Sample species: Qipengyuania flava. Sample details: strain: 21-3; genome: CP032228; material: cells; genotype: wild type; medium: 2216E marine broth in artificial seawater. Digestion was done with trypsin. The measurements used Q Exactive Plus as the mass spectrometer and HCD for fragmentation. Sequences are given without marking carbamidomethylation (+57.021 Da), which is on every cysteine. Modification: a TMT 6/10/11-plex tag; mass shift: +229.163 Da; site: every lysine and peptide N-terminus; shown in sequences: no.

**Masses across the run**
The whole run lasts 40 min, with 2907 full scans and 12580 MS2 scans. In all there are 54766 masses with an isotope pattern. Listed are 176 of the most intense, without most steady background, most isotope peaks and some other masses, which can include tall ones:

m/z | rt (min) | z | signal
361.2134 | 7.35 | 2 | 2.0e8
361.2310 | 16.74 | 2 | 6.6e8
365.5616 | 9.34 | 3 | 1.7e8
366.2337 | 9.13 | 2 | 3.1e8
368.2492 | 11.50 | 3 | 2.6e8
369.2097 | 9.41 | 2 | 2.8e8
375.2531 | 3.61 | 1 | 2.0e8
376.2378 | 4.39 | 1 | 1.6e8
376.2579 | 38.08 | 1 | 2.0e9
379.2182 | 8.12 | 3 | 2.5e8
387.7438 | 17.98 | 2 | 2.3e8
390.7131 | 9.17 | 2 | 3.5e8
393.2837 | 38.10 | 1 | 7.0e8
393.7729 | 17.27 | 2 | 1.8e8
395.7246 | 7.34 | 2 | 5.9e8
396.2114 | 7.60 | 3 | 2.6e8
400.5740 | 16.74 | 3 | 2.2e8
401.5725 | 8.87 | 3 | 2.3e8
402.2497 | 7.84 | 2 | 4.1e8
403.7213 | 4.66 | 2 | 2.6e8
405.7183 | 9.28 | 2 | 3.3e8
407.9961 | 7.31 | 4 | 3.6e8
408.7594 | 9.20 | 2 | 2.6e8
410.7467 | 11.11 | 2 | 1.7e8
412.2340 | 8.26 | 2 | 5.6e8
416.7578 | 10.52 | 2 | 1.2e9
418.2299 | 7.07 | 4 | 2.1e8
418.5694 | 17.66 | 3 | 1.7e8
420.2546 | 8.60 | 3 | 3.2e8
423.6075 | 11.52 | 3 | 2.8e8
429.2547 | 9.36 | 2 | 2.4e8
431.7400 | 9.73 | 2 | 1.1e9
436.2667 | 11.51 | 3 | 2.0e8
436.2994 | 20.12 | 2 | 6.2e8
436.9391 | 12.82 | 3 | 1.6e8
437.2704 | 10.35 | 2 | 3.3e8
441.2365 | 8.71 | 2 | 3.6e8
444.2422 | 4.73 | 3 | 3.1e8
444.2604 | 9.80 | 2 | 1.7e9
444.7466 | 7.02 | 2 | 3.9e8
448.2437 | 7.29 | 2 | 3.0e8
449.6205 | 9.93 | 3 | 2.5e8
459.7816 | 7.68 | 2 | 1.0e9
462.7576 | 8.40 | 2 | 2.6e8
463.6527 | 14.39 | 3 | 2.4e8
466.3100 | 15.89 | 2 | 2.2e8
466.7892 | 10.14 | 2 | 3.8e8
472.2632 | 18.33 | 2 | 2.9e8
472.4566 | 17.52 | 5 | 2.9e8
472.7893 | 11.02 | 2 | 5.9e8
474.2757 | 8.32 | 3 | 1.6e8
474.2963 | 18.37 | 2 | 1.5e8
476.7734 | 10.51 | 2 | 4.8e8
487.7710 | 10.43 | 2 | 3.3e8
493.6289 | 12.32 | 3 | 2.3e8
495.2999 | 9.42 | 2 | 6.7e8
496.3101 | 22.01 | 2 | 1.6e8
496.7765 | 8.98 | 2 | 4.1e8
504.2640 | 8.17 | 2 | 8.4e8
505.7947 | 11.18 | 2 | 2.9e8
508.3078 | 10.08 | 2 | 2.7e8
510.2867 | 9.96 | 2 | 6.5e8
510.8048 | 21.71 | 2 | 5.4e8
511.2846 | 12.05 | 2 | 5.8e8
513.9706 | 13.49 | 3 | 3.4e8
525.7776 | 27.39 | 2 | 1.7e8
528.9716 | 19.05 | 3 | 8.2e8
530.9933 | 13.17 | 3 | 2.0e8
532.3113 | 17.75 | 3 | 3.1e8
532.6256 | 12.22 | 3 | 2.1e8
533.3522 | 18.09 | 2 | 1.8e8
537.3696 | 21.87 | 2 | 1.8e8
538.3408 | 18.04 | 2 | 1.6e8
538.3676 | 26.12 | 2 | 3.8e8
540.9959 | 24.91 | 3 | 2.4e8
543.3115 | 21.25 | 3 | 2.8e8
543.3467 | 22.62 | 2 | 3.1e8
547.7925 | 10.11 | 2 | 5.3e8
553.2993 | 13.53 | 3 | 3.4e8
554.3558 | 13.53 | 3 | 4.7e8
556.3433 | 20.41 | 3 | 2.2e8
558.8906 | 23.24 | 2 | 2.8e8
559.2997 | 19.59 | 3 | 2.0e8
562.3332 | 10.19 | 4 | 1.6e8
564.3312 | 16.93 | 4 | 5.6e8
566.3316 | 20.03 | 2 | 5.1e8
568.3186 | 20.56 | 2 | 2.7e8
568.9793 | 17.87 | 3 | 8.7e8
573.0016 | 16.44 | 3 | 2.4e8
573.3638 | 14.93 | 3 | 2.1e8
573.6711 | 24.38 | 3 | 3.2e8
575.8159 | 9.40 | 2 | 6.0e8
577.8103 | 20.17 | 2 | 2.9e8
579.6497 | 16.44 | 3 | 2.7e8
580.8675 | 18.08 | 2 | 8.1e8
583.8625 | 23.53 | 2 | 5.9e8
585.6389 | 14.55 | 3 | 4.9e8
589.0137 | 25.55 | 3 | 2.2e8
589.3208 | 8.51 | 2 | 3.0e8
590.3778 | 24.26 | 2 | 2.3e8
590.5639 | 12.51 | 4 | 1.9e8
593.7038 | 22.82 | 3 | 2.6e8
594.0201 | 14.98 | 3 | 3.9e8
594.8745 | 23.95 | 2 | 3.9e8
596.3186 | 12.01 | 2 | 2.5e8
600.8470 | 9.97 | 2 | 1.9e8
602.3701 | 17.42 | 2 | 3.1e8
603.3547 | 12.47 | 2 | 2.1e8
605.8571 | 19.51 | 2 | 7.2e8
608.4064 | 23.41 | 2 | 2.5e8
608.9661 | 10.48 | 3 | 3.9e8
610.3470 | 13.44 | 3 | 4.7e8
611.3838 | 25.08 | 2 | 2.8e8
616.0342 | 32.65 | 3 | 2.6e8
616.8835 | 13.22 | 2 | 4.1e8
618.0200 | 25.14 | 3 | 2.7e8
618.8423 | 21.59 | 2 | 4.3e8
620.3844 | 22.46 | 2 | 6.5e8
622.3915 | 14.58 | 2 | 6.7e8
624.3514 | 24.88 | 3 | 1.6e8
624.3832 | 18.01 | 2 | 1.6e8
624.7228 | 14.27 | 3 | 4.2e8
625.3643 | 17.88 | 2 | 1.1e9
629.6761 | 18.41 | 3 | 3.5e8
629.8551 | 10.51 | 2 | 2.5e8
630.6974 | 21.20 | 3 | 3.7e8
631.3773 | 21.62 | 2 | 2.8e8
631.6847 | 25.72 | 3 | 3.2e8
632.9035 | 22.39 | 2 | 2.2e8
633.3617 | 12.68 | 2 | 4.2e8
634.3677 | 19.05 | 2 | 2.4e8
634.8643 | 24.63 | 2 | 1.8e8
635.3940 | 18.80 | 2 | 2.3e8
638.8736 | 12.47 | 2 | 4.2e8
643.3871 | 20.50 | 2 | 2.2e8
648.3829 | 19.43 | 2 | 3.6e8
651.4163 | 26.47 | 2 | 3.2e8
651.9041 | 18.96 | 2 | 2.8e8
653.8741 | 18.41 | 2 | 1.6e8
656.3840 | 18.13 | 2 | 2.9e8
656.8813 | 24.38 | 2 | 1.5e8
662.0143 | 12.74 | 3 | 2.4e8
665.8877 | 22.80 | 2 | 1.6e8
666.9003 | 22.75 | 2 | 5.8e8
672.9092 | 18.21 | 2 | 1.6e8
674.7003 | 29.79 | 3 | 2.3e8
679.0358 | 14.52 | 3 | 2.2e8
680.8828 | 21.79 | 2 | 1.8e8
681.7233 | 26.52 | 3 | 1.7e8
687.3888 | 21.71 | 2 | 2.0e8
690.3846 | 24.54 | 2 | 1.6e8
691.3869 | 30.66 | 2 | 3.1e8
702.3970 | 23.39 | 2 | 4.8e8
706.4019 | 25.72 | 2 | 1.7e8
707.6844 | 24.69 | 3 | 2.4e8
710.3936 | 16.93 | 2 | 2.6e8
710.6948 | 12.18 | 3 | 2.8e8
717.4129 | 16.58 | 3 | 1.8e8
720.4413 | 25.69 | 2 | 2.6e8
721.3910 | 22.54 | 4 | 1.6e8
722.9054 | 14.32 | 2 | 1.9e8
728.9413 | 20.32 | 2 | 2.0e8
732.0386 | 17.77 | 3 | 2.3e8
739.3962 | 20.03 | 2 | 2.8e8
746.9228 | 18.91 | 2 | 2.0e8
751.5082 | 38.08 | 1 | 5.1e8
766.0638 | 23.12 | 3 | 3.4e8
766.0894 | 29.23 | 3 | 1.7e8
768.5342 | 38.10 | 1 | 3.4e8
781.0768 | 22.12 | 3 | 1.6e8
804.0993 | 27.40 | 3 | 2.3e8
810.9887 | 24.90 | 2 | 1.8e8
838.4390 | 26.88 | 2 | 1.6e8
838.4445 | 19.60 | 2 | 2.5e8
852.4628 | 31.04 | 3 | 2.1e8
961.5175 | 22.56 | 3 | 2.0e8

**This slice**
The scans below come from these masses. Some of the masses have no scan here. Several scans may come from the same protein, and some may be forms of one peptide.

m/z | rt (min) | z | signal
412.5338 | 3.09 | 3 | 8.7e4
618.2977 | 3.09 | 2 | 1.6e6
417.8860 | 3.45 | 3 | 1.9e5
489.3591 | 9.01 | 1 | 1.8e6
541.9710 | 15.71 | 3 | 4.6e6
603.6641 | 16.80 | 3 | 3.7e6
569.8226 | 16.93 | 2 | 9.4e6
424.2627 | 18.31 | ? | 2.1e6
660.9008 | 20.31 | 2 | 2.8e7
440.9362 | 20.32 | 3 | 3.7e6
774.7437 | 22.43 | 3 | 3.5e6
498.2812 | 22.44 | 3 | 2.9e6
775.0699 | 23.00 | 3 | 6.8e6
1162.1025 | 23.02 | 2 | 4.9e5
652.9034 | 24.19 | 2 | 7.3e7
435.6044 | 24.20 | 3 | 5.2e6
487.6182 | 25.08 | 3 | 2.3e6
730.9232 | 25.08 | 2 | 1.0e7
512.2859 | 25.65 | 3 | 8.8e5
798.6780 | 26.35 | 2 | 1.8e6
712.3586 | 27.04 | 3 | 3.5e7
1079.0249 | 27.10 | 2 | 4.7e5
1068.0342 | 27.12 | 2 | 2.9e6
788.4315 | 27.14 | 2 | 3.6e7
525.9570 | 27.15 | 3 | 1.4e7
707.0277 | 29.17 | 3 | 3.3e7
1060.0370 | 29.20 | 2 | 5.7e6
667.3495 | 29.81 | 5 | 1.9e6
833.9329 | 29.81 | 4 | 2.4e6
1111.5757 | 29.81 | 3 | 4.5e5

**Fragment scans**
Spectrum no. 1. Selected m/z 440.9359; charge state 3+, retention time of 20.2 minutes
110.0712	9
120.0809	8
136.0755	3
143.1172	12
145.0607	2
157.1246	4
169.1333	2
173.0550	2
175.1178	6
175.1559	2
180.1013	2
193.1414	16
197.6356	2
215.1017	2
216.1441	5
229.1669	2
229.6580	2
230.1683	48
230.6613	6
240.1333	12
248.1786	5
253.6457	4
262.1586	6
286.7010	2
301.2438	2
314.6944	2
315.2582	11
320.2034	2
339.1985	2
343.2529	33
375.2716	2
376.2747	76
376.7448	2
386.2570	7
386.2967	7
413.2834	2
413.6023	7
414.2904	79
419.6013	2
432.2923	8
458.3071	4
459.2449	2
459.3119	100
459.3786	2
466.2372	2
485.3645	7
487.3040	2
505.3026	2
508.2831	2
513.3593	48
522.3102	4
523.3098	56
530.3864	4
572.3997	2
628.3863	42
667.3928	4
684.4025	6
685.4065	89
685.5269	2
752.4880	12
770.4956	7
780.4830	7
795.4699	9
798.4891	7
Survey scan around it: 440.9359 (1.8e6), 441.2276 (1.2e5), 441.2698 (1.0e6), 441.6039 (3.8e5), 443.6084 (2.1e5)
Top hit: LAVDGLM(ox)K 99%
Source protein: Ribonuclease PH (rph, A0A5P6NCD9, Qipengyuania flava)
Peak labels: [(145.0607, "int DG-CO"), (173.0550, "int DG"), (215.1017, "int VD"), (230.1683, "cleaved tag"), (253.6457, "y2-NH3 2+"), (262.1586, "y2 2+"), (315.2582, "a1"), (343.2529, "b1"), (376.2747, "y1"), (386.2967, "a2"), (414.2904, "b2"), (419.6013, "parent-CH4SO 3+"), (459.3119, "y2-CH4SO"), (485.3645, "a3"), (505.3026, "y2-H2O"), (513.3593, "b3"), (523.3098, "y2"), (572.3997, "y3-CH4SO"), (628.3863, "b4"), (667.3928, "b5-H2O"), (685.4065, "b5"), (770.4956, "a6"), (780.4830, "b6-H2O"), (798.4891, "b6")]

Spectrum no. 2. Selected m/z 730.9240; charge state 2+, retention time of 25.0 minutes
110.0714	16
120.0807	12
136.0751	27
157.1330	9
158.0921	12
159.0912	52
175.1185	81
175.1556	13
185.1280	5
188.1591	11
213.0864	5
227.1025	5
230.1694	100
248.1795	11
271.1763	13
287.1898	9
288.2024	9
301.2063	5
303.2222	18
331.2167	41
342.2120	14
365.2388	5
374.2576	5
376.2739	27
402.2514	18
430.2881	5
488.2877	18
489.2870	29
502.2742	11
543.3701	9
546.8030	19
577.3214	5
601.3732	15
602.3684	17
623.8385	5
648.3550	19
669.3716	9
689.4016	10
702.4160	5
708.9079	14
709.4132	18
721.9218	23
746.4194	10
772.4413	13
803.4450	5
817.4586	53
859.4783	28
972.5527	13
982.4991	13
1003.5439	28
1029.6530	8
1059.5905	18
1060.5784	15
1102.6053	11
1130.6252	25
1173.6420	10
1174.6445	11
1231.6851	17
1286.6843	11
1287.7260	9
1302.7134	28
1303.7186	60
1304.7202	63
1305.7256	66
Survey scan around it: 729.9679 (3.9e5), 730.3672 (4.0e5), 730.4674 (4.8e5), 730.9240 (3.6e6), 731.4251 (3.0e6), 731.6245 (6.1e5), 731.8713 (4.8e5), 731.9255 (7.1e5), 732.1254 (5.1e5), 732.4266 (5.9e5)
Top hit: TASISGAWVALR 99%
Source protein: Ribonuclease PH (rph, A0A5P6NCD9, Qipengyuania flava)
Peak labels: [(157.1330, "int AL-CO"), (158.0921, "y1-NH3"), (159.0912, "imm. W"), (175.1185, "y1"), (185.1280, "int AL"), (230.1694, "cleaved tag"), (271.1763, "y2-NH3"), (288.2024, "y2"), (303.2222, "a1"), (331.2167, "b1"), (342.2120, "y3-NH3"), (374.2576, "a2"), (402.2514, "b2"), (489.2870, "b3"), (602.3684, "b4"), (689.4016, "b5"), (721.9218, "parent-H2O 2+"), (746.4194, "b6"), (772.4413, "y7"), (817.4586, "b7"), (859.4783, "y8"), (972.5527, "y9"), (1003.5439, "b8"), (1059.5905, "y10"), (1102.6053, "b9"), (1130.6252, "y11"), (1173.6420, "b10"), (1174.6445, "b10 M+1")]

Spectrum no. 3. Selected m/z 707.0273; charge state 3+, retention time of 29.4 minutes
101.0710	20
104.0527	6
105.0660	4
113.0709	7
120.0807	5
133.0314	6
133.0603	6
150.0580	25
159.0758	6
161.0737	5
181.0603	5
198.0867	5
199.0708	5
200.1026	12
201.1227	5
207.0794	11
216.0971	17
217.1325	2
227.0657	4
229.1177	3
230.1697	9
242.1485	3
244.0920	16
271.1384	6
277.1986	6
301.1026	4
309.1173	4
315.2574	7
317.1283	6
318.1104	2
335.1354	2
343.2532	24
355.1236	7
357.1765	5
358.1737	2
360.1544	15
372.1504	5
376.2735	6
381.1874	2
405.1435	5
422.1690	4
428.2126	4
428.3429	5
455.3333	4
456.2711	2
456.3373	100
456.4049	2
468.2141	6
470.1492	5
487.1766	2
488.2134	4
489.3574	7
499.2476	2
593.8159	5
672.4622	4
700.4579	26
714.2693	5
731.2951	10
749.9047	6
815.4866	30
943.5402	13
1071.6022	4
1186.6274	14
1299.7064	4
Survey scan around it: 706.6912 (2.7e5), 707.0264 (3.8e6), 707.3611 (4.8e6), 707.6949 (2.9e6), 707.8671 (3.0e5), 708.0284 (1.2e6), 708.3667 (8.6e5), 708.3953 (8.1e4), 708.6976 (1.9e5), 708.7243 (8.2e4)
Top hit: IIPFDQQDIQAAQSQGM 99%
Source protein: OmpA family protein (D0Y83_02605, A0A222ESK0, Qipengyuania flava)
Peak labels: [(101.0710, "imm. Q"), (104.0527, "imm. M"), (120.0807, "imm. F"), (150.0580, "y1"), (198.0867, "int QS-H2O"), (200.1026, "int QA"), (201.1227, "int DI-CO"), (207.0794, "y2"), (216.0971, "int QS"), (229.1177, "int DI"), (230.1697, "cleaved tag"), (242.1485, "int IQ"), (244.0920, "int DQ"), (271.1384, "int QAA"), (315.2574, "a1"), (317.1283, "y3-H2O"), (318.1104, "y3-NH3"), (335.1354, "y3"), (343.2532, "b1"), (357.1765, "int QDI"), (358.1737, "int AAQS"), (360.1544, "int PFD"), (372.1504, "int DQQ"), (405.1435, "y4-NH3"), (422.1690, "y4"), (428.2126, "int DIQA"), (428.3429, "a2"), (456.3373, "b2"), (487.1766, "int DQQD"), (488.2134, "int PFDQ"), (672.4622, "a4"), (700.4579, "b4"), (731.2951, "int PFDQQD"), (815.4866, "b5"), (943.5402, "b6"), (1071.6022, "b7"), (1186.6274, "b8"), (1299.7064, "b9")]

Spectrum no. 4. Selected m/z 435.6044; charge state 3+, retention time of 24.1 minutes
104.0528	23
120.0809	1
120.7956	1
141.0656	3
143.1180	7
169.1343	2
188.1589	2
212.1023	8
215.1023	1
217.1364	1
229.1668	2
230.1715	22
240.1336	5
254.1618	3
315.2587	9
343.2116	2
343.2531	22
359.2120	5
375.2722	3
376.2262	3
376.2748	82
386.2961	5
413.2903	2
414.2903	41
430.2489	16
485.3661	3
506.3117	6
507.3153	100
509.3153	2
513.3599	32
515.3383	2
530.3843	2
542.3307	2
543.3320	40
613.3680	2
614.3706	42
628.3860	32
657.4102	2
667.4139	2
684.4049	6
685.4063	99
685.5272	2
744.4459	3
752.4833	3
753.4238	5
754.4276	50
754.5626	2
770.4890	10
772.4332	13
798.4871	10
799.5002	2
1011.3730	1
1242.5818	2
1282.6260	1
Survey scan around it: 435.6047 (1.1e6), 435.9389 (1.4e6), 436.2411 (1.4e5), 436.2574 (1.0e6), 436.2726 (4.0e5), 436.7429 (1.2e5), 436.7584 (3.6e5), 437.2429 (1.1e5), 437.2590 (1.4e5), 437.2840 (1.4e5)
Against scan 1, the neutral mass is about 15.99 Da lighter. Shared peaks include scan 1's b1, b2, b3, b4, b5, b6 and y1. Shifted by that mass, divided by the ion's charge: that scan's y2 to 507.3153, y2 2+ to 254.1618.
Top hit: LAVDGLMK 99%
Source protein: Ribonuclease PH (rph, A0A5P6NCD9, Qipengyuania flava)
Peak labels: [(104.0528, "imm. M"), (215.1023, "int VD"), (230.1715, "cleaved tag"), (254.1618, "y2 2+"), (315.2587, "a1"), (343.2531, "b1"), (376.2748, "y1"), (386.2961, "a2"), (414.2903, "b2"), (485.3661, "a3"), (507.3153, "y2"), (513.3599, "b3"), (628.3860, "b4"), (657.4102, "a5"), (685.4063, "b5"), (798.4871, "b6")]

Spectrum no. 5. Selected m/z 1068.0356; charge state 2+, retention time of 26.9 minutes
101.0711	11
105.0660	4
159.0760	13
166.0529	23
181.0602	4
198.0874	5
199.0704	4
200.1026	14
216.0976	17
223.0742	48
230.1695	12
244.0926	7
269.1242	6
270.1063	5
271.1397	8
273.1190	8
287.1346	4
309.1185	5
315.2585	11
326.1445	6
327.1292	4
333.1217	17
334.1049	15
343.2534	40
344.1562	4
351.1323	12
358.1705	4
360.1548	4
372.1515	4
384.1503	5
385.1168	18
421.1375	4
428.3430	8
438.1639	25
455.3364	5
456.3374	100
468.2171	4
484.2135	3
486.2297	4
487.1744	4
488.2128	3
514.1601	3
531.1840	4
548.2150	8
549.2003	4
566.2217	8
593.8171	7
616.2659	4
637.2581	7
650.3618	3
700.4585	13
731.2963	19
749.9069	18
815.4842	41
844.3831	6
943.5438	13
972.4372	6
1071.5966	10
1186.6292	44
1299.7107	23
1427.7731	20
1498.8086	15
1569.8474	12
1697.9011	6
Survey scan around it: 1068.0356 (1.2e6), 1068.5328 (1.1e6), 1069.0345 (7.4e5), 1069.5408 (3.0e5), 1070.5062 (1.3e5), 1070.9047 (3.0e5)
Relative to scan 3, this peptide measures about 16.00 Da heavier. Shared peaks include that scan's b1, b2, b4, b5, b6, b7, b8 and b9. Moved by the same mass: scan 3's y1 to 166.0529, y2 to 223.0742, y3 to 351.1323, y4 to 438.1639.
Top hit: IIPFDQQDIQAAQSQGM(ox) 99%
Source protein: OmpA family protein (D0Y83_02605, A0A222ESK0, Qipengyuania flava)
Peak labels: [(101.0711, "imm. Q"), (159.0760, "y2-CH4SO"), (166.0529, "y1"), (198.0874, "int QS-H2O"), (200.1026, "int QA"), (216.0976, "int QS"), (223.0742, "y2"), (230.1695, "cleaved tag"), (244.0926, "int DQ"), (271.1397, "int QAA"), (273.1190, "int SQG"), (287.1346, "y3-CH4SO"), (315.2585, "a1"), (326.1445, "int QSQ-H2O"), (333.1217, "y3-H2O"), (334.1049, "y3-NH3"), (343.2534, "b1"), (344.1562, "int QSQ"), (351.1323, "y3"), (358.1705, "int AAQS"), (360.1548, "int PFD"), (372.1515, "int DQQ"), (421.1375, "y4-NH3"), (428.3430, "a2"), (438.1639, "y4"), (456.3374, "b2"), (487.1744, "int DQQD"), (488.2128, "int PFDQ"), (548.2150, "y5-H2O"), (549.2003, "y5-NH3"), (566.2217, "y5"), (637.2581, "y6"), (700.4585, "b4"), (731.2963, "int PFDQQD"), (815.4842, "b5"), (943.5438, "b6"), (1071.5966, "b7"), (1186.6292, "b8"), (1299.7107, "b9"), (1427.7731, "b10"), (1498.8086, "b11"), (1569.8474, "b12"), (1697.9011, "b13")]

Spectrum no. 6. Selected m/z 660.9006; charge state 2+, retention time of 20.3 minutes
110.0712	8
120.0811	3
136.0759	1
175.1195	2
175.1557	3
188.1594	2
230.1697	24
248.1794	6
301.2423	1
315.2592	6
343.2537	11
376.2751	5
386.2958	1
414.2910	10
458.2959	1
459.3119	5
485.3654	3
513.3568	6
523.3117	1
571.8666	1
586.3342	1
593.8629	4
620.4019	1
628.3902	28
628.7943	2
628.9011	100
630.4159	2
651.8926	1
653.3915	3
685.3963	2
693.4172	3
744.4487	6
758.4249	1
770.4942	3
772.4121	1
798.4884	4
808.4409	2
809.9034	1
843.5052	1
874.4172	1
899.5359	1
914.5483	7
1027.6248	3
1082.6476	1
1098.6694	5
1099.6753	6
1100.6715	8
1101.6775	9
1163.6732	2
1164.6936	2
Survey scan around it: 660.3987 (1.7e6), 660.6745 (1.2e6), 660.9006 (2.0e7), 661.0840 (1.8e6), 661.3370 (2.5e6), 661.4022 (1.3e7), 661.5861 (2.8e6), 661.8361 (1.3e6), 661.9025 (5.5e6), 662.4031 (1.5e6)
Same neutral mass as scan 1, in a different charge state and at about the same time. Recurring here: that scan's b1, b2, b3, b4, b5, b6, y1 and y2.
Top hit: LAVDGLM(ox)K 99%
Source protein: Ribonuclease PH (rph, A0A5P6NCD9, Qipengyuania flava)
Peak labels: [(230.1697, "cleaved tag"), (315.2592, "a1"), (343.2537, "b1"), (376.2751, "y1"), (386.2958, "a2"), (414.2910, "b2"), (459.3119, "y2-CH4SO"), (485.3654, "a3"), (513.3568, "b3"), (523.3117, "y2"), (628.3902, "b4"), (628.9011, "parent-CH4SO 2+"), (651.8926, "parent-H2O 2+"), (685.3963, "b5"), (693.4172, "y4"), (744.4487, "y5-CH4SO"), (770.4942, "a6"), (798.4884, "b6"), (808.4409, "y5"), (914.5483, "y7-CH4SO")]

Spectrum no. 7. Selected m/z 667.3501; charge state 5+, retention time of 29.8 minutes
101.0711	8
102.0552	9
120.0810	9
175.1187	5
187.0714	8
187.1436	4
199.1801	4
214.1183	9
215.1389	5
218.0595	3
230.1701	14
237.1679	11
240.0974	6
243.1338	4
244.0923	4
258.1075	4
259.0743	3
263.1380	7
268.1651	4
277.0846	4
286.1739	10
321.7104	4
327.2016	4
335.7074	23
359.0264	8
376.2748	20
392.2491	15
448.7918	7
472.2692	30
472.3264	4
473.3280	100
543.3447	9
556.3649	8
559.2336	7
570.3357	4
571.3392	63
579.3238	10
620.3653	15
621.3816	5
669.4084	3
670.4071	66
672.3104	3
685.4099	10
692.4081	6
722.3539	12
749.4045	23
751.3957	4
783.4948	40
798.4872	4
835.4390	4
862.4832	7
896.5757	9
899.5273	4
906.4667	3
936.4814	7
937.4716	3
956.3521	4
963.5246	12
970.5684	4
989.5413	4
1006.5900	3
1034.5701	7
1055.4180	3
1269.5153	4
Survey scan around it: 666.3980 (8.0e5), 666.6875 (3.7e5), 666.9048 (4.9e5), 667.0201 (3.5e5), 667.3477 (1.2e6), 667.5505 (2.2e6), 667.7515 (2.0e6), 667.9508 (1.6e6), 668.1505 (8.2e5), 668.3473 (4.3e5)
Top hit: GGQVVLISDADGLEQAGEGCLATIEM(ox)PK 90%
Source protein: Glutamine--fructose-6-phosphate aminotransferase [isomerizing] (glmS, A0A3T1CH87, Qipengyuania flava)
Peak labels: [(101.0711, "imm. Q"), (102.0552, "imm. E"), (187.0714, "int DA"), (187.1436, "int TI-CO"), (215.1389, "int TI"), (218.0595, "int GC"), (230.1701, "cleaved tag"), (237.1679, "y2 2+"), (240.0974, "int EQ-H2O"), (243.1338, "int LE"), (244.0923, "int ADG"), (258.1075, "int EQ"), (259.0743, "int EM(ox)-H2O"), (268.1651, "int LAT-H2O"), (277.0846, "int EM(ox)"), (286.1739, "int LAT"), (327.2016, "int QVV"), (376.2748, "y1"), (472.2692, "b3"), (473.3280, "y2"), (543.3447, "a4"), (556.3649, "y3-CH4SO"), (571.3392, "b4"), (620.3653, "y3"), (670.4071, "b5"), (685.4099, "y4-CH4SO"), (749.4045, "y4"), (783.4948, "b6"), (798.4872, "y5-CH4SO"), (862.4832, "y5"), (896.5757, "b7"), (963.5246, "y6"), (970.5684, "y7-CH4SO"), (1034.5701, "y7")]

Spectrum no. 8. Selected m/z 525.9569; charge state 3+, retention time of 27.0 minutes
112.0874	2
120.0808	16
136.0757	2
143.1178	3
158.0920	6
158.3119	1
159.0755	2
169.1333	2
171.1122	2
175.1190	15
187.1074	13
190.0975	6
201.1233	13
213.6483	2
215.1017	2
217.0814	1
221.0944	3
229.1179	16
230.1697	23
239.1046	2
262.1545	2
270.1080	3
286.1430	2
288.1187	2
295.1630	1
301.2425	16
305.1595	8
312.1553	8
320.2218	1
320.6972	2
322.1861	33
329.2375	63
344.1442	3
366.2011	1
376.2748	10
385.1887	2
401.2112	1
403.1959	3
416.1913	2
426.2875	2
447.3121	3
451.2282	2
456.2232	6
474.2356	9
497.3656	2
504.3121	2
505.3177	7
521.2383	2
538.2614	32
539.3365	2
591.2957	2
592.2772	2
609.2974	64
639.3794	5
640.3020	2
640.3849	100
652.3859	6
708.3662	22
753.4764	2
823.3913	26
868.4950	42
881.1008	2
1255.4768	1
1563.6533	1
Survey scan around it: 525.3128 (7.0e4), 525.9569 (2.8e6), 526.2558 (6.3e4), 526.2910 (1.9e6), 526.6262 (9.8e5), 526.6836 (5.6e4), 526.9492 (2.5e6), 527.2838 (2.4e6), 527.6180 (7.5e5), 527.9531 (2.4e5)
Top hit: VPVDIDVASEFR 99%
Source protein: Glutamine--fructose-6-phosphate aminotransferase [isomerizing] (glmS, A0A3T1CH87, Qipengyuania flava)
Peak labels: [(112.0874, "imm. R-NH3"), (120.0808, "imm. F"), (143.1178, "int VA-CO"), (158.0920, "y1-NH3"), (159.0755, "int AS"), (171.1122, "int VA"), (175.1190, "y1"), (187.1074, "int VD-CO"), (201.1233, "int DI-CO"), (215.1017, "int VD"), (217.0814, "int SE"), (229.1179, "int DI"), (230.1697, "cleaved tag"), (270.1080, "int ASE-H2O"), (288.1187, "int ASE"), (301.2425, "a1"), (305.1595, "y2-NH3"), (312.1553, "int PVD"), (322.1861, "y2"), (329.2375, "b1"), (344.1442, "int DID"), (403.1959, "y7-H2O 2+"), (426.2875, "b2"), (451.2282, "y3"), (497.3656, "a3"), (521.2383, "y4-NH3"), (538.2614, "y4"), (609.2974, "y5"), (640.3849, "b4"), (708.3662, "y6"), (823.3913, "y7"), (868.4950, "b6")]

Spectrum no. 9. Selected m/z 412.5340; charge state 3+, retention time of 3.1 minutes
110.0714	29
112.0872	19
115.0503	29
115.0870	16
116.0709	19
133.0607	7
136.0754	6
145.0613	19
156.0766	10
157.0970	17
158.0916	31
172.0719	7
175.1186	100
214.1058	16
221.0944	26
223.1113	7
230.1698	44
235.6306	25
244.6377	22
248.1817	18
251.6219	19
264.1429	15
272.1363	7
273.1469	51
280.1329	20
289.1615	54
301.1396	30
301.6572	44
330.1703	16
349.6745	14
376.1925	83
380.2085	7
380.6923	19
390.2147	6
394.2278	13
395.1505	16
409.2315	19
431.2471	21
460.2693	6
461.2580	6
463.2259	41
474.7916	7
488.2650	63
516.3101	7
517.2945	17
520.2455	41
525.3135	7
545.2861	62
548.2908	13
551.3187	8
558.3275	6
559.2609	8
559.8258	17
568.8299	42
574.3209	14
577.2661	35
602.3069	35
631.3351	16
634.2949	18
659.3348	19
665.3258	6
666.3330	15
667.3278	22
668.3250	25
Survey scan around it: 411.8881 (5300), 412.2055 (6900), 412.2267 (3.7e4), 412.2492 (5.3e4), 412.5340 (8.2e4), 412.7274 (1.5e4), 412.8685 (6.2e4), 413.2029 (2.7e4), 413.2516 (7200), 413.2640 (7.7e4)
Top hit: GGSGGGGGGSSGGR 99%
Source protein: Keratin, type II cytoskeletal 1 (KRT1, P04264, Homo sapiens) (or a close relative), a common contaminant
Peak labels: [(112.0872, "imm. R-NH3"), (115.0503, "int GG"), (145.0613, "int GS"), (158.0916, "y1-NH3"), (172.0719, "int GGG"), (175.1186, "y1"), (223.1113, "y5-H2O 2+"), (230.1698, "cleaved tag"), (251.6219, "y6-H2O 2+"), (272.1363, "y3-NH3"), (280.1329, "y7-H2O 2+"), (289.1615, "y3"), (376.1925, "y4"), (431.2471, "b3"), (460.2693, "a4"), (463.2259, "y5"), (488.2650, "b4"), (517.2945, "a5"), (520.2455, "y6"), (545.2861, "b5"), (559.2609, "y7-H2O"), (577.2661, "y7"), (602.3069, "b6"), (631.3351, "a7"), (634.2949, "y8"), (659.3348, "b7")]

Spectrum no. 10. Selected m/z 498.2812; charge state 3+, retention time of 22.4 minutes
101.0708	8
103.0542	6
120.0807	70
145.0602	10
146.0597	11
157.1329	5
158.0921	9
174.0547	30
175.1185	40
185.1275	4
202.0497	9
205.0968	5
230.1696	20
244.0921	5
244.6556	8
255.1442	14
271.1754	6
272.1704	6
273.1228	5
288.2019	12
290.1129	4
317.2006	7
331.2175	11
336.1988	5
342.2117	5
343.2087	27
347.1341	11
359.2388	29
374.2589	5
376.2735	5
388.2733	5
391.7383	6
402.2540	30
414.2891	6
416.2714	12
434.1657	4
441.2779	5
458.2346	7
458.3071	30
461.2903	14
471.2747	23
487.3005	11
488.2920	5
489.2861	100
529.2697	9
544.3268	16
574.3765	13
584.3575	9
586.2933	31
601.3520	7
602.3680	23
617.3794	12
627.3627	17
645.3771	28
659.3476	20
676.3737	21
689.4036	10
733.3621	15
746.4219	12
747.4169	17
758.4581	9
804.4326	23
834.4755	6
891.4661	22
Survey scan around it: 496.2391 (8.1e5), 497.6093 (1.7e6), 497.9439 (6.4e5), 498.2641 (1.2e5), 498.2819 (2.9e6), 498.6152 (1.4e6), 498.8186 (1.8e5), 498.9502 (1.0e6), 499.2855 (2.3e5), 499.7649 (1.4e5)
Compared with scan 2, this peptide measures about 31.99 Da heavier. Shared peaks include that scan's b1, b2, b3, b4, b5, b6, y1 and y2. Moved by the same mass: that scan's y7 to 804.4326, y8 to 891.4661.
Top hit: TASISGAW(diox)VALR 90%
Source protein: Ribonuclease PH (rph, A0A5P6NCD9, Qipengyuania flava)
Peak labels: [(145.0602, "int SG"), (157.1329, "int AL-CO"), (158.0921, "y1-NH3"), (175.1185, "y1"), (185.1275, "int AL"), (230.1696, "cleaved tag"), (271.1754, "y2-NH3"), (288.2019, "y2"), (290.1129, "int AW(diox)"), (331.2175, "b1"), (342.2117, "y3-NH3"), (347.1341, "int GAW(diox)"), (359.2388, "y3"), (374.2589, "a2"), (402.2540, "b2"), (434.1657, "int SGAW(diox)"), (441.2779, "y4-NH3"), (458.3071, "y4"), (461.2903, "a3"), (471.2747, "b3-H2O"), (489.2861, "b3"), (574.3765, "a4"), (584.3575, "b4-H2O"), (602.3680, "b4"), (659.3476, "y5-NH3"), (676.3737, "y5"), (689.4036, "b5"), (746.4219, "b6"), (747.4169, "y6"), (804.4326, "y7"), (891.4661, "y8")]

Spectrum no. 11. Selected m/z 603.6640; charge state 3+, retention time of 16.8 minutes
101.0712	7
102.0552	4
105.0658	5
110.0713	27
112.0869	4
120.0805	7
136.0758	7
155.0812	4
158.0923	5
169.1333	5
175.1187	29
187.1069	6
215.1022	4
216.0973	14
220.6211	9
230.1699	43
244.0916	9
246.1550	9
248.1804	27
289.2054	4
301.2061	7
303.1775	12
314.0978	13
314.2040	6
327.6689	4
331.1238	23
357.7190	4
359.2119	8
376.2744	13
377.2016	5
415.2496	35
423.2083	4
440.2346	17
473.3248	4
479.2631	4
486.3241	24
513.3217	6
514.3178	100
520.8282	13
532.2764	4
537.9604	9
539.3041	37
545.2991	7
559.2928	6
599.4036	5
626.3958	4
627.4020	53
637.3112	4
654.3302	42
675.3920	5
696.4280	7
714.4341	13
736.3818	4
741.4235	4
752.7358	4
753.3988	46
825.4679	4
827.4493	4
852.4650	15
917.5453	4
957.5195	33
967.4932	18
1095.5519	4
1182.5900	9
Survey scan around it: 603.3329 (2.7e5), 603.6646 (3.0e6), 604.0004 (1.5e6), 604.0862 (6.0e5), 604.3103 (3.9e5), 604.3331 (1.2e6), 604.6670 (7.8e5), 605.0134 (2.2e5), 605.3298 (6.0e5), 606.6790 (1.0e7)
Top hit: ANVISQDVVDVHQR 99%
Source protein: Class II aldolase (EKJ_09120, A0A3T1CGF5, Qipengyuania flava)
Peak labels: [(101.0712, "imm. Q"), (110.0713, "imm. H"), (112.0869, "imm. R-NH3"), (158.0923, "y1-NH3"), (175.1187, "y1"), (187.1069, "int DV-CO"), (215.1022, "int DV"), (216.0973, "int SQ"), (220.6211, "y3 2+"), (230.1699, "cleaved tag"), (244.0916, "int QD"), (301.2061, "b1"), (303.1775, "y2"), (327.6689, "y5 2+"), (331.1238, "int SQD"), (377.2016, "y6 2+"), (415.2496, "b2"), (423.2083, "y3-NH3"), (440.2346, "y3"), (486.3241, "a3"), (514.3178, "b3"), (539.3041, "y4"), (599.4036, "a4"), (627.4020, "b4"), (654.3302, "y5"), (696.4280, "b5-H2O"), (714.4341, "b5"), (753.3988, "y6"), (825.4679, "b6-NH3"), (852.4650, "y7"), (957.5195, "b7"), (967.4932, "y8"), (1095.5519, "y9"), (1182.5900, "y10")]

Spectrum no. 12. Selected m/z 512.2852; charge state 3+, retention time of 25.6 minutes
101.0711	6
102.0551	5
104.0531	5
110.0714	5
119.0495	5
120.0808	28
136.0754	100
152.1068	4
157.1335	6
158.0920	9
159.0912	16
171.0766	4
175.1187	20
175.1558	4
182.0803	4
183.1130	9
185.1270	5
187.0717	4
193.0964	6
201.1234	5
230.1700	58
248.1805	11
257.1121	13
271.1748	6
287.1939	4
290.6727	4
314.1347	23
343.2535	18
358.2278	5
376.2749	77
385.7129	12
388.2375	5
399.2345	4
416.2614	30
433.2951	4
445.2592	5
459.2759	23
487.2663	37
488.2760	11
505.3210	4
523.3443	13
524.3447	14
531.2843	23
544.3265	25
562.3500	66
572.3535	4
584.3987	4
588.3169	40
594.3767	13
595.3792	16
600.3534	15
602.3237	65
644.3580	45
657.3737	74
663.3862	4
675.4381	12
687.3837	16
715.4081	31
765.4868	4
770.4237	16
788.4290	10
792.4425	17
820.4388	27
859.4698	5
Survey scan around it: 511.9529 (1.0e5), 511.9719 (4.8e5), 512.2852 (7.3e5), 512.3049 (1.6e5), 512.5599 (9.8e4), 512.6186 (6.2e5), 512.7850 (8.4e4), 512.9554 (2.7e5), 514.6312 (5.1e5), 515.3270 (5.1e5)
Top hit: GAELGYLADQLR 99%
Source protein: Mitochondrial inner membrane protein (D0Y83_13980, A0A5P6NDZ6, Qipengyuania flava)
Peak labels: [(101.0711, "imm. Q"), (102.0551, "imm. E"), (136.0754, "imm. Y"), (157.1335, "int LA-CO"), (158.0920, "y1-NH3"), (175.1187, "y1"), (185.1270, "int LA"), (187.0717, "int AD"), (230.1700, "cleaved tag"), (271.1748, "y2-NH3"), (287.1939, "b1"), (358.2278, "b2"), (399.2345, "y3-NH3"), (416.2614, "y3"), (459.2759, "a3"), (487.2663, "b3"), (531.2843, "y4"), (600.3534, "b4"), (602.3237, "y5"), (657.3737, "b5"), (715.4081, "y6"), (792.4425, "a6"), (820.4388, "b6")]
Looks chimeric with: SAAEVTALWK/3 at m/z 511.97, with y1 376.2749, b2 388.2375, y2 562.3500, b4 588.3169, y3 675.4381, b5 687.3837, b6 788.4290, b7 859.4698

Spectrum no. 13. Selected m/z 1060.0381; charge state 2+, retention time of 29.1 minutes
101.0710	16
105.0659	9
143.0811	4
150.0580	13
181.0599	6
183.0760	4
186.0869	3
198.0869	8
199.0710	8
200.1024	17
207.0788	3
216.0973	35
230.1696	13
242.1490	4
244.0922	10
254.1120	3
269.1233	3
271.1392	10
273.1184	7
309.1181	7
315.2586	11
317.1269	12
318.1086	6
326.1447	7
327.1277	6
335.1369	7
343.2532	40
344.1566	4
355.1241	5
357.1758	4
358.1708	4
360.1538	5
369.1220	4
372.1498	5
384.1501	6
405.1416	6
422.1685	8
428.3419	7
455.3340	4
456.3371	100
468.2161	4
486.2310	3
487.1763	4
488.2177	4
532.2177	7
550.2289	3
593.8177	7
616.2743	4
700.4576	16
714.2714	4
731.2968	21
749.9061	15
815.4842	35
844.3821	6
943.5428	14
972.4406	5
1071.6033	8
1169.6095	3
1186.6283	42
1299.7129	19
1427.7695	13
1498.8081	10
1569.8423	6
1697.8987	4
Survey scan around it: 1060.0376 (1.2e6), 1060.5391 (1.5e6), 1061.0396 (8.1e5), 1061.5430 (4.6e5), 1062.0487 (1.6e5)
Same neutral mass as scan 3, in a different charge state and at about the same time. The peaks in common include that scan's b6, b7, b8, b9, y1, y2, y3 and y4.
Top hit: IIPFDQQDIQAAQSQGM 99%
Source protein: OmpA family protein (D0Y83_02605, A0A222ESK0, Qipengyuania flava)
Peak labels: [(101.0710, "imm. Q"), (143.0811, "int AA"), (150.0580, "y1"), (186.0869, "int QG"), (198.0869, "int QS-H2O"), (200.1024, "int QA"), (207.0788, "y2"), (216.0973, "int QS"), (230.1696, "cleaved tag"), (242.1490, "int IQ"), (244.0922, "int DQ"), (271.1392, "int QAA"), (273.1184, "int SQG"), (315.2586, "a1"), (317.1269, "y3-H2O"), (318.1086, "y3-NH3"), (326.1447, "int QSQ-H2O"), (335.1369, "y3"), (343.2532, "b1"), (344.1566, "int QSQ"), (357.1758, "int QDI"), (358.1708, "int AAQS"), (360.1538, "int PFD"), (372.1498, "int DQQ"), (405.1416, "y4-NH3"), (422.1685, "y4"), (428.3419, "a2"), (456.3371, "b2"), (487.1763, "int DQQD"), (532.2177, "y5-H2O"), (550.2289, "y5"), (616.2743, "int PFDQQ"), (700.4576, "b4"), (731.2968, "int PFDQQD"), (815.4842, "b5"), (943.5428, "b6"), (1071.6033, "b7"), (1169.6095, "b8-NH3"), (1186.6283, "b8"), (1299.7129, "b9"), (1427.7695, "b10"), (1498.8081, "b11"), (1569.8423, "b12"), (1697.8987, "b13")]

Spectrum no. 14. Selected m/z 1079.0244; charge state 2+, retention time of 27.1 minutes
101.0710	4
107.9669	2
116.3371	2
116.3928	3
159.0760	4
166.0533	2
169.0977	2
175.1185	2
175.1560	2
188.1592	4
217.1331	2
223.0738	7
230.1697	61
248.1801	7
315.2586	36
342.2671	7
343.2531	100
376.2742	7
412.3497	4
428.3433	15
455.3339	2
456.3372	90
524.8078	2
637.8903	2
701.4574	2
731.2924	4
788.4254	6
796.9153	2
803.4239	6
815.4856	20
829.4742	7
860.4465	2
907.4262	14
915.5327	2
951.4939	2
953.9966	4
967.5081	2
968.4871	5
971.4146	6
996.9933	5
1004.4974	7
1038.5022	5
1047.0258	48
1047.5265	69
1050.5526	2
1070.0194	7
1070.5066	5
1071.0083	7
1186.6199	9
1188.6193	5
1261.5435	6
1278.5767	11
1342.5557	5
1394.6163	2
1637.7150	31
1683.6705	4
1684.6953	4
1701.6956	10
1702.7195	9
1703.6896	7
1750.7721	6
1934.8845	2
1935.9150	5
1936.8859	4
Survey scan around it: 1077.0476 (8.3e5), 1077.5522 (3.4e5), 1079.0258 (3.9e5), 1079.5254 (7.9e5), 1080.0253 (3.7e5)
Top hit: no reliable match

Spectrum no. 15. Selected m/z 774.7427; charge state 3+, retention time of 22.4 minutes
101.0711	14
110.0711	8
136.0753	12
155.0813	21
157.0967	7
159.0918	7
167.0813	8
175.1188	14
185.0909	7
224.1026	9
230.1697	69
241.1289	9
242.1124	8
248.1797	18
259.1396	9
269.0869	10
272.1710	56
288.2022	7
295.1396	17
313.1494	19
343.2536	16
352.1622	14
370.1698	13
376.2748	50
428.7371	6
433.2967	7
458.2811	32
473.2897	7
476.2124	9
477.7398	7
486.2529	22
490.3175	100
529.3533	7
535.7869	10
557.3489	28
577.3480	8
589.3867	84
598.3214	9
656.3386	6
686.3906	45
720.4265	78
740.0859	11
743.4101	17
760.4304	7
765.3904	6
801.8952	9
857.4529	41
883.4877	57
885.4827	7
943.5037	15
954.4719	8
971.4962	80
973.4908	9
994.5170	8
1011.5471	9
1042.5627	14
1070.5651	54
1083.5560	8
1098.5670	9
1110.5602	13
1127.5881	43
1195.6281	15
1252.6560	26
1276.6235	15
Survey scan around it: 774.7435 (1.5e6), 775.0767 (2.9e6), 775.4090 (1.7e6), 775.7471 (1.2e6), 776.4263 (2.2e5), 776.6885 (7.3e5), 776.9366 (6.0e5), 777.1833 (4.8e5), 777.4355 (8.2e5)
Top hit: IDVEGNNVGPSQYMVNK 99%
Source protein: Class II aldolase (EKJ_09120, A0A3T1CGF5, Qipengyuania flava)
Peak labels: [(101.0711, "imm. Q"), (136.0753, "imm. Y"), (155.0813, "int GP"), (157.0967, "int VG"), (167.0813, "int PS-H2O"), (185.0909, "int PS"), (224.1026, "int GPS-H2O"), (230.1697, "cleaved tag"), (242.1124, "int GPS"), (295.1396, "int PSQ-H2O"), (313.1494, "int PSQ"), (343.2536, "b1"), (370.1698, "int GPSQ"), (376.2748, "y1"), (458.2811, "b2"), (473.2897, "y2-NH3"), (476.2124, "int PSQY"), (490.3175, "y2"), (529.3533, "a3"), (557.3489, "b3"), (589.3867, "y3"), (598.3214, "y8 2+"), (686.3906, "b4"), (720.4265, "y4"), (743.4101, "b5"), (857.4529, "b6"), (883.4877, "y5"), (943.5037, "a7"), (954.4719, "b7-NH3"), (971.4962, "b7"), (994.5170, "y6-NH3"), (1011.5471, "y6"), (1070.5651, "b8"), (1110.5602, "b9-NH3"), (1127.5881, "b9"), (1195.6281, "y8"), (1252.6560, "y9")]

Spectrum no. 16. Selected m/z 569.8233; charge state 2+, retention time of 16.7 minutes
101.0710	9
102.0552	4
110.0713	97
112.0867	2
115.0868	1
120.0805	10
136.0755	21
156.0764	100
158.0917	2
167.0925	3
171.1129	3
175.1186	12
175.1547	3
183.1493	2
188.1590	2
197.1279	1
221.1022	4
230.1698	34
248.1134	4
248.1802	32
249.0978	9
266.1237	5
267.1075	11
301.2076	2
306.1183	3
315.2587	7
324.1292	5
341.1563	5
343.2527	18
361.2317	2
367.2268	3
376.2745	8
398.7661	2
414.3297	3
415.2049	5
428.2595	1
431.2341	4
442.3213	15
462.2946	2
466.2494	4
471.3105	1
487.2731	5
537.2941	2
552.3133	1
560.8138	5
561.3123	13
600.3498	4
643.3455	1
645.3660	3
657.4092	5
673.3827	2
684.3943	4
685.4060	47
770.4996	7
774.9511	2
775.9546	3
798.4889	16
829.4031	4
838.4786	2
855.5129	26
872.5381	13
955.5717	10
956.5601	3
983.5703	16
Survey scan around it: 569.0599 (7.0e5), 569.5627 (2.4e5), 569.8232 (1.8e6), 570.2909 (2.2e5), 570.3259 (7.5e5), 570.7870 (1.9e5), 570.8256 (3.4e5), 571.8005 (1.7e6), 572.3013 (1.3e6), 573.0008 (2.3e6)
Top hit: LVENLGQH 98%
Source protein: Class II aldolase (EKJ_09120, A0A3T1CGF5, Qipengyuania flava)
Peak labels: [(101.0710, "imm. Q"), (102.0552, "imm. E"), (110.0713, "imm. H"), (156.0764, "y1"), (171.1129, "int LG"), (230.1698, "cleaved tag"), (266.1237, "y2-H2O"), (267.1075, "y2-NH3"), (315.2587, "a1"), (324.1292, "y3-NH3"), (341.1563, "y3"), (343.2527, "b1"), (414.3297, "a2"), (442.3213, "b2"), (560.8138, "parent-H2O 2+"), (561.3123, "parent-NH3 2+"), (657.4092, "a4"), (685.4060, "b4"), (770.4996, "a5"), (798.4889, "b5"), (838.4786, "b6-NH3"), (855.5129, "b6"), (955.5717, "a7"), (983.5703, "b7")]

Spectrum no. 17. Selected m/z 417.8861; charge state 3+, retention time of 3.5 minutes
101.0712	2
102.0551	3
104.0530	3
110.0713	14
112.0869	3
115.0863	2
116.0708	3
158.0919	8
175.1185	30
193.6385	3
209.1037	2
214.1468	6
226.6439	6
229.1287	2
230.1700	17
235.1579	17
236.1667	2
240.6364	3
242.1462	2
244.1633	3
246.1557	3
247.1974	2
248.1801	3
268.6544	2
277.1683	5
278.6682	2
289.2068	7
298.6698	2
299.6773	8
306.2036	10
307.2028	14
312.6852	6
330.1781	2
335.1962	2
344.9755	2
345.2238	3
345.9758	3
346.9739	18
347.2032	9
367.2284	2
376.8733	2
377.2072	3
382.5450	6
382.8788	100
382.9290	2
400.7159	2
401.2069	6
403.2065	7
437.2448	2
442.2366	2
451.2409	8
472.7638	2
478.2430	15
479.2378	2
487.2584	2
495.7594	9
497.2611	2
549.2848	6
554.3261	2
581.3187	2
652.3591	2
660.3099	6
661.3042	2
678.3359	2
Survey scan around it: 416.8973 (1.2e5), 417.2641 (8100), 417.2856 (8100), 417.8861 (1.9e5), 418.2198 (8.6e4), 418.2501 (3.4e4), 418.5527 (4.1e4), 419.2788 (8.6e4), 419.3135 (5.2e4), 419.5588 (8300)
Top hit: no peptide assigned

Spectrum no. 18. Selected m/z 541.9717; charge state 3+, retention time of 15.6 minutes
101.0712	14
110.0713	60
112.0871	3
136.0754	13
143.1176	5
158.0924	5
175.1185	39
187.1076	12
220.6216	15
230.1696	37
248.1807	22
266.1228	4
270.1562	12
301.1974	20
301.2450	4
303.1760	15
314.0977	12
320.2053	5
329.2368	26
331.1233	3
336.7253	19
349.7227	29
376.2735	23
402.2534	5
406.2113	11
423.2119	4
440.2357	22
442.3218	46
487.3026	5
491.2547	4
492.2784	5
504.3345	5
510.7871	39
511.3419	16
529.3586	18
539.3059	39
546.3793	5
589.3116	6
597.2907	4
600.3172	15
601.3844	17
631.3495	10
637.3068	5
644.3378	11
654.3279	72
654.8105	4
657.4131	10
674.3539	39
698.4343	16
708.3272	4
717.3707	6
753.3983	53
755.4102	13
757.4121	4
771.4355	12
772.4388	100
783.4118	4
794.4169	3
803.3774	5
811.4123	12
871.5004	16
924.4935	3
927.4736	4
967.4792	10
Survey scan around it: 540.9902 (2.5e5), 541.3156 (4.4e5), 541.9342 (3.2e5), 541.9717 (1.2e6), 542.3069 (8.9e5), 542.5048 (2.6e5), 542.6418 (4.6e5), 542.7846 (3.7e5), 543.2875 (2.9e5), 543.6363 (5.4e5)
Against scan 11, this peptide measures about 185.08 Da lighter. Recurring here: that scan's y1, y2, y3, y3 2+, y4, y5, y6 and y8. Moved by the same mass: scan 11's b3 to 329.2368 (b1 here), b4 to 442.3218 (b2 here), b5 to 529.3586 (b3 here), b7 to 772.4388 (b5 here).
Top hit: VISQDVVDVHQR 99%
Source protein: Class II aldolase (EKJ_09120, A0A3T1CGF5, Qipengyuania flava)
Peak labels: [(101.0712, "imm. Q"), (110.0713, "imm. H"), (112.0871, "imm. R-NH3"), (158.0924, "y1-NH3"), (175.1185, "y1"), (220.6216, "y3 2+"), (230.1696, "cleaved tag"), (266.1228, "int HQ"), (270.1562, "y4 2+"), (301.2450, "a1"), (303.1760, "y2"), (329.2368, "b1"), (331.1233, "int SQD"), (423.2119, "y3-NH3"), (440.2357, "y3"), (442.3218, "b2"), (511.3419, "b3-H2O"), (529.3586, "b3"), (539.3059, "y4"), (637.3068, "y5-NH3"), (654.3279, "y5"), (657.4131, "b4"), (753.3983, "y6"), (755.4102, "b5-NH3"), (772.4388, "b5"), (871.5004, "b6"), (967.4792, "y8")]

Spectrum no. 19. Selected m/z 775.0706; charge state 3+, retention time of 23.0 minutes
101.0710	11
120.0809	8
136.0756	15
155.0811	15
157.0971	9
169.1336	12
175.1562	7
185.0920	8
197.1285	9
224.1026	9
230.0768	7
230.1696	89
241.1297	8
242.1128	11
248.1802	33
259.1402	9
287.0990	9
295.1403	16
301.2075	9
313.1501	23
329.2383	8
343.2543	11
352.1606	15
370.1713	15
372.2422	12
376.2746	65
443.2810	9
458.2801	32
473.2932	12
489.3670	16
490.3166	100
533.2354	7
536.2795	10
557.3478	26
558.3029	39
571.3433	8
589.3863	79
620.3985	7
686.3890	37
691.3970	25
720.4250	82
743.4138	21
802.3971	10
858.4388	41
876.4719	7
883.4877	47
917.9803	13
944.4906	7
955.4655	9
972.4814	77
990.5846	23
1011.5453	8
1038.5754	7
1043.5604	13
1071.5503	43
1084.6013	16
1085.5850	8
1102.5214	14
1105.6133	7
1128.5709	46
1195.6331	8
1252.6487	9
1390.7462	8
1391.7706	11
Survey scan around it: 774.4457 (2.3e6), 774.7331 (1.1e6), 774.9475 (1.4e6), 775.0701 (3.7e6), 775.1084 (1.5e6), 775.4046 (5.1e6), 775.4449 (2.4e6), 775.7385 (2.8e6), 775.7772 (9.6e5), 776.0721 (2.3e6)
Compared with scan 15, the neutral mass is about 0.98 Da heavier. Shared peaks include scan 15's y1, y2, y3, y4, y5, y6, y8 and y9. Shifted by that mass: that scan's b6 to 858.4388, b7 to 972.4814, b8 to 1071.5503, b9 to 1128.5709.
Top hit: IDVEGN(deam)NVGPSQYMVNK 98%
Source protein: Class II aldolase (EKJ_09120, A0A3T1CGF5, Qipengyuania flava)
Peak labels: [(101.0710, "imm. Q"), (136.0756, "imm. Y"), (155.0811, "int GP"), (157.0971, "int VG"), (185.0920, "int PS"), (224.1026, "int GPS-H2O"), (230.0768, "int N(deam)N"), (230.1696, "cleaved tag"), (242.1128, "int GPS"), (287.0990, "int GN(deam)N"), (295.1403, "int PSQ-H2O"), (313.1501, "int PSQ"), (343.2543, "b1"), (370.1713, "int GPSQ"), (376.2746, "y1"), (458.2801, "b2"), (473.2932, "y2-NH3"), (490.3166, "y2"), (557.3478, "b3"), (589.3863, "y3"), (686.3890, "b4"), (720.4250, "y4"), (743.4138, "b5"), (858.4388, "b6"), (883.4877, "y5"), (944.4906, "a7"), (972.4814, "b7"), (1011.5453, "y6"), (1043.5604, "a8"), (1071.5503, "b8"), (1128.5709, "b9"), (1195.6331, "y8"), (1252.6487, "y9")]

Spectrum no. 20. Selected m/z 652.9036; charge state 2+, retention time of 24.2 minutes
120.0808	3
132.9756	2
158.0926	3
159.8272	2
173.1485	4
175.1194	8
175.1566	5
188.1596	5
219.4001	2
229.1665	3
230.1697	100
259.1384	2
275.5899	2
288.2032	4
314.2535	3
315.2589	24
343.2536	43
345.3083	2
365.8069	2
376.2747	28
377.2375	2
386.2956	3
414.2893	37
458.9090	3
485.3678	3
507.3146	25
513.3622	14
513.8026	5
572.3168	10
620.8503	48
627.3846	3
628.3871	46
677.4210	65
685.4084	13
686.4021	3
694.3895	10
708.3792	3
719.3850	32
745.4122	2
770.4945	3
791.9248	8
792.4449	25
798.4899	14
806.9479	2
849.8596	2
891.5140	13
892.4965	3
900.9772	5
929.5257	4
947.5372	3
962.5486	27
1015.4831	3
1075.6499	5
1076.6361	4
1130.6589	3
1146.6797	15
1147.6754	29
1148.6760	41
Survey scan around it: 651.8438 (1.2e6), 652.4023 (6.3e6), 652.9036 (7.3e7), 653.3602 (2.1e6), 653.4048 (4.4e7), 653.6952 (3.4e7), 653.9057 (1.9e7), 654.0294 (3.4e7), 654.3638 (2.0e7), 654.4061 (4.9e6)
Same neutral mass as scan 4, in a different charge state and at about the same time. Recurring here: that scan's b1, b2, b3, b4, b5, b6, y1 and y2.
Top hit: LAVDGLMK 99%
Source protein: Ribonuclease PH (rph, A0A5P6NCD9, Qipengyuania flava)
Peak labels: [(230.1697, "cleaved tag"), (315.2589, "a1"), (343.2536, "b1"), (376.2747, "y1"), (386.2956, "a2"), (414.2893, "b2"), (485.3678, "a3"), (507.3146, "y2"), (513.3622, "b3"), (628.3871, "b4"), (677.4210, "y4"), (685.4084, "b5"), (770.4945, "a6"), (792.4449, "y5"), (798.4899, "b6"), (891.5140, "y6"), (929.5257, "b7"), (962.5486, "y7")]

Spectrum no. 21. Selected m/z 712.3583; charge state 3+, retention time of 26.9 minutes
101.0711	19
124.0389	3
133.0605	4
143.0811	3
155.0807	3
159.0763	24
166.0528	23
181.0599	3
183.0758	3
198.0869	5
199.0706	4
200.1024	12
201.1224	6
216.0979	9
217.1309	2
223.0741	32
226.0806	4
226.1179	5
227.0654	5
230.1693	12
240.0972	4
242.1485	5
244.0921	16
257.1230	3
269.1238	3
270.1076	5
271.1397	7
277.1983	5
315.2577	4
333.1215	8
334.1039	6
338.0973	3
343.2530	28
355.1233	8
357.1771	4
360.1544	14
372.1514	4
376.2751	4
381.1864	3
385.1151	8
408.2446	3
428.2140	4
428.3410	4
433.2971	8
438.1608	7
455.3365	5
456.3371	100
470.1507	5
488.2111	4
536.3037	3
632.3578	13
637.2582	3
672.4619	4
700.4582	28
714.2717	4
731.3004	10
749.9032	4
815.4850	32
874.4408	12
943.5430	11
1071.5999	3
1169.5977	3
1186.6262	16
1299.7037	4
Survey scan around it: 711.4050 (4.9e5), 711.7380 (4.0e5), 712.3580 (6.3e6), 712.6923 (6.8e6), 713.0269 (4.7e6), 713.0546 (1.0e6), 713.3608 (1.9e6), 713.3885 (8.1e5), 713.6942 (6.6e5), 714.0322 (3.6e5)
Same neutral mass as scan 5, in a different charge state and at about the same time. The peaks in common include that scan's b6, b7, b8, b9, y1, y2, y4 and y6.
Top hit: IIPFDQQDIQAAQSQGM(ox) 99%
Source protein: OmpA family protein (D0Y83_02605, A0A222ESK0, Qipengyuania flava)
Peak labels: [(101.0711, "imm. Q"), (143.0811, "int AA"), (159.0763, "y2-CH4SO"), (166.0528, "y1"), (198.0869, "int QS-H2O"), (200.1024, "int QA"), (216.0979, "int QS"), (223.0741, "y2"), (230.1693, "cleaved tag"), (242.1485, "int IQ"), (244.0921, "int DQ"), (257.1230, "int QQ"), (271.1397, "int QAA"), (315.2577, "a1"), (333.1215, "y3-H2O"), (334.1039, "y3-NH3"), (343.2530, "b1"), (357.1771, "int QDI"), (360.1544, "int PFD"), (372.1514, "int DQQ"), (428.2140, "int DIQA"), (428.3410, "a2"), (438.1608, "y4"), (456.3371, "b2"), (488.2111, "int PFDQ"), (637.2582, "y6"), (672.4619, "a4"), (700.4582, "b4"), (731.3004, "int PFDQQD"), (815.4850, "b5"), (943.5430, "b6"), (1071.5999, "b7"), (1169.5977, "b8-NH3"), (1186.6262, "b8"), (1299.7037, "b9")]

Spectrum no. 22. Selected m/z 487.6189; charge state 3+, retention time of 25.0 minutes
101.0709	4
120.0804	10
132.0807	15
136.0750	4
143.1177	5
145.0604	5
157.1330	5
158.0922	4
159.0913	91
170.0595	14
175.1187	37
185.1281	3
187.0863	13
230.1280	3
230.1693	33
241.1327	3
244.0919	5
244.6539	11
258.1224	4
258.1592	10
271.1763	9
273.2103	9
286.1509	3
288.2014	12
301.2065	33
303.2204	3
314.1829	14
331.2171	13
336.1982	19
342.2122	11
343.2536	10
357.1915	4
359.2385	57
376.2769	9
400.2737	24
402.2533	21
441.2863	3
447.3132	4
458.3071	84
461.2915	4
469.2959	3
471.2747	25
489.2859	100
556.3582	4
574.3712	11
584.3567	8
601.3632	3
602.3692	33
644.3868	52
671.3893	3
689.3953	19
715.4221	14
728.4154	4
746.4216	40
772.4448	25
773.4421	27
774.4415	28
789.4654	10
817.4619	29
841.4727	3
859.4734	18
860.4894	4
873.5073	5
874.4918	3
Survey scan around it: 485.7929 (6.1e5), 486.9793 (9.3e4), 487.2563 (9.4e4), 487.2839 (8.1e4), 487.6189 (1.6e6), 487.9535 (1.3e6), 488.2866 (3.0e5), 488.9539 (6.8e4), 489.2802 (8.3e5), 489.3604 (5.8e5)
The same neutral mass as scan 2, in a different charge state and at about the same time. The peaks in common include that scan's b4, b5, b6, b7, y1, y2, y7 and y8.
Top hit: TASISGAWVALR 99%
Source protein: Ribonuclease PH (rph, A0A5P6NCD9, Qipengyuania flava)
Peak labels: [(145.0604, "int SG"), (157.1330, "int AL-CO"), (158.0922, "y1-NH3"), (159.0913, "imm. W"), (175.1187, "y1"), (185.1281, "int AL"), (230.1280, "int AW-CO"), (230.1693, "cleaved tag"), (258.1224, "int AW"), (271.1763, "y2-NH3"), (288.2014, "y2"), (303.2204, "a1"), (314.1829, "y5-NH3 2+"), (331.2171, "b1"), (342.2122, "y3-NH3"), (357.1915, "int AWV"), (359.2385, "y3"), (402.2533, "b2"), (458.3071, "y4"), (461.2915, "a3"), (471.2747, "b3-H2O"), (489.2859, "b3"), (574.3712, "a4"), (584.3567, "b4-H2O"), (602.3692, "b4"), (644.3868, "y5"), (671.3893, "b5-H2O"), (689.3953, "b5"), (715.4221, "y6"), (728.4154, "b6-H2O"), (746.4216, "b6"), (772.4448, "y7"), (789.4654, "a7"), (817.4619, "b7"), (841.4727, "y8-H2O"), (859.4734, "y8")]

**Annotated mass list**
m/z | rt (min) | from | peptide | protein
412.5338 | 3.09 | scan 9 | GGSGGGGGGSSGGR | KRT1 of Homo sapiens (or a close relative), a contaminant
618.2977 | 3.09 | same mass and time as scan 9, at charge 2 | GGSGGGGGGSSGGR | KRT1 of Homo sapiens (or a close relative), a contaminant
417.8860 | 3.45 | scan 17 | not assigned | -
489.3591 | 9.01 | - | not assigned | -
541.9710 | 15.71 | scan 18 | VISQDVVDVHQR | Class II aldolase (A0A3T1CGF5)
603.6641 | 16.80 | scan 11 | ANVISQDVVDVHQR | Class II aldolase (A0A3T1CGF5)
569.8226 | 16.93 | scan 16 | LVENLGQH | Class II aldolase (A0A3T1CGF5)
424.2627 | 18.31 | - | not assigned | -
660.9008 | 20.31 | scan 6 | LAVDGLM(ox)K | rph
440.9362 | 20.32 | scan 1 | LAVDGLM(ox)K | rph
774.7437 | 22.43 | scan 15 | IDVEGNNVGPSQYMVNK | Class II aldolase (A0A3T1CGF5)
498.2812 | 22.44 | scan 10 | TASISGAW(diox)VALR | rph
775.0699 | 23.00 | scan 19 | IDVEGN(deam)NVGPSQYMVNK | Class II aldolase (A0A3T1CGF5)
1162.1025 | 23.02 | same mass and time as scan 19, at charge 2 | IDVEGN(deam)NVGPSQYMVNK | Class II aldolase (A0A3T1CGF5)
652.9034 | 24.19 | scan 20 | LAVDGLMK | rph
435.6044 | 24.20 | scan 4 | LAVDGLMK | rph
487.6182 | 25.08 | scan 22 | TASISGAWVALR | rph
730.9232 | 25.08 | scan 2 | TASISGAWVALR | rph
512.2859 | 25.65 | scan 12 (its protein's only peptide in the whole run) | GAELGYLADQLR | Mitochondrial inner membrane protein (A0A5P6NDZ6) (rests on one peptide)
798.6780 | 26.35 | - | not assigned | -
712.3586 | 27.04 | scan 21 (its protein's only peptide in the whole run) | IIPFDQQDIQAAQSQGM(ox) | OmpA family protein (A0A222ESK0) (rests on one peptide)
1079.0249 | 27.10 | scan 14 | not assigned | -
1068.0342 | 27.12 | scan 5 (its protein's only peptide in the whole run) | IIPFDQQDIQAAQSQGM(ox) | OmpA family protein (A0A222ESK0) (rests on one peptide)
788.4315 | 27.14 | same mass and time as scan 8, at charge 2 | VPVDIDVASEFR | glmS
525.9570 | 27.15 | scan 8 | VPVDIDVASEFR | glmS
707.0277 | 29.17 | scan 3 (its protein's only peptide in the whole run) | IIPFDQQDIQAAQSQGM | OmpA family protein (A0A222ESK0) (rests on one peptide)
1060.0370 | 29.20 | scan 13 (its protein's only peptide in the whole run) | IIPFDQQDIQAAQSQGM | OmpA family protein (A0A222ESK0) (rests on one peptide)
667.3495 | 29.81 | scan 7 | GGQVVLISDADGLEQAGEGCLATIEM(ox)PK | glmS
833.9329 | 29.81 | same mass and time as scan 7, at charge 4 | GGQVVLISDADGLEQAGEGCLATIEM(ox)PK | glmS
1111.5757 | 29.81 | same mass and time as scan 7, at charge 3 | GGQVVLISDADGLEQAGEGCLATIEM(ox)PK | glmS

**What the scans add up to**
- Scans 1, 2, 4, 6, 10, 20 and 22: 2 peptides of Ribonuclease PH (rph, A0A5P6NCD9, Qipengyuania flava). These scans cover residues 127-146 of its 238 residues.
- Scans 7 and 8: 2 peptides of Glutamine--fructose-6-phosphate aminotransferase [isomerizing] (glmS, A0A3T1CH87, Qipengyuania flava). These scans cover residues 318-329 and 538-565 of its 607 residues.
- Scans 11, 15, 16, 18 and 19: 4 peptides of Class II aldolase (EKJ_09120, A0A3T1CGF5, Qipengyuania flava). These scans cover residues 74-90, 160-167 and 210-223 of its 255 residues.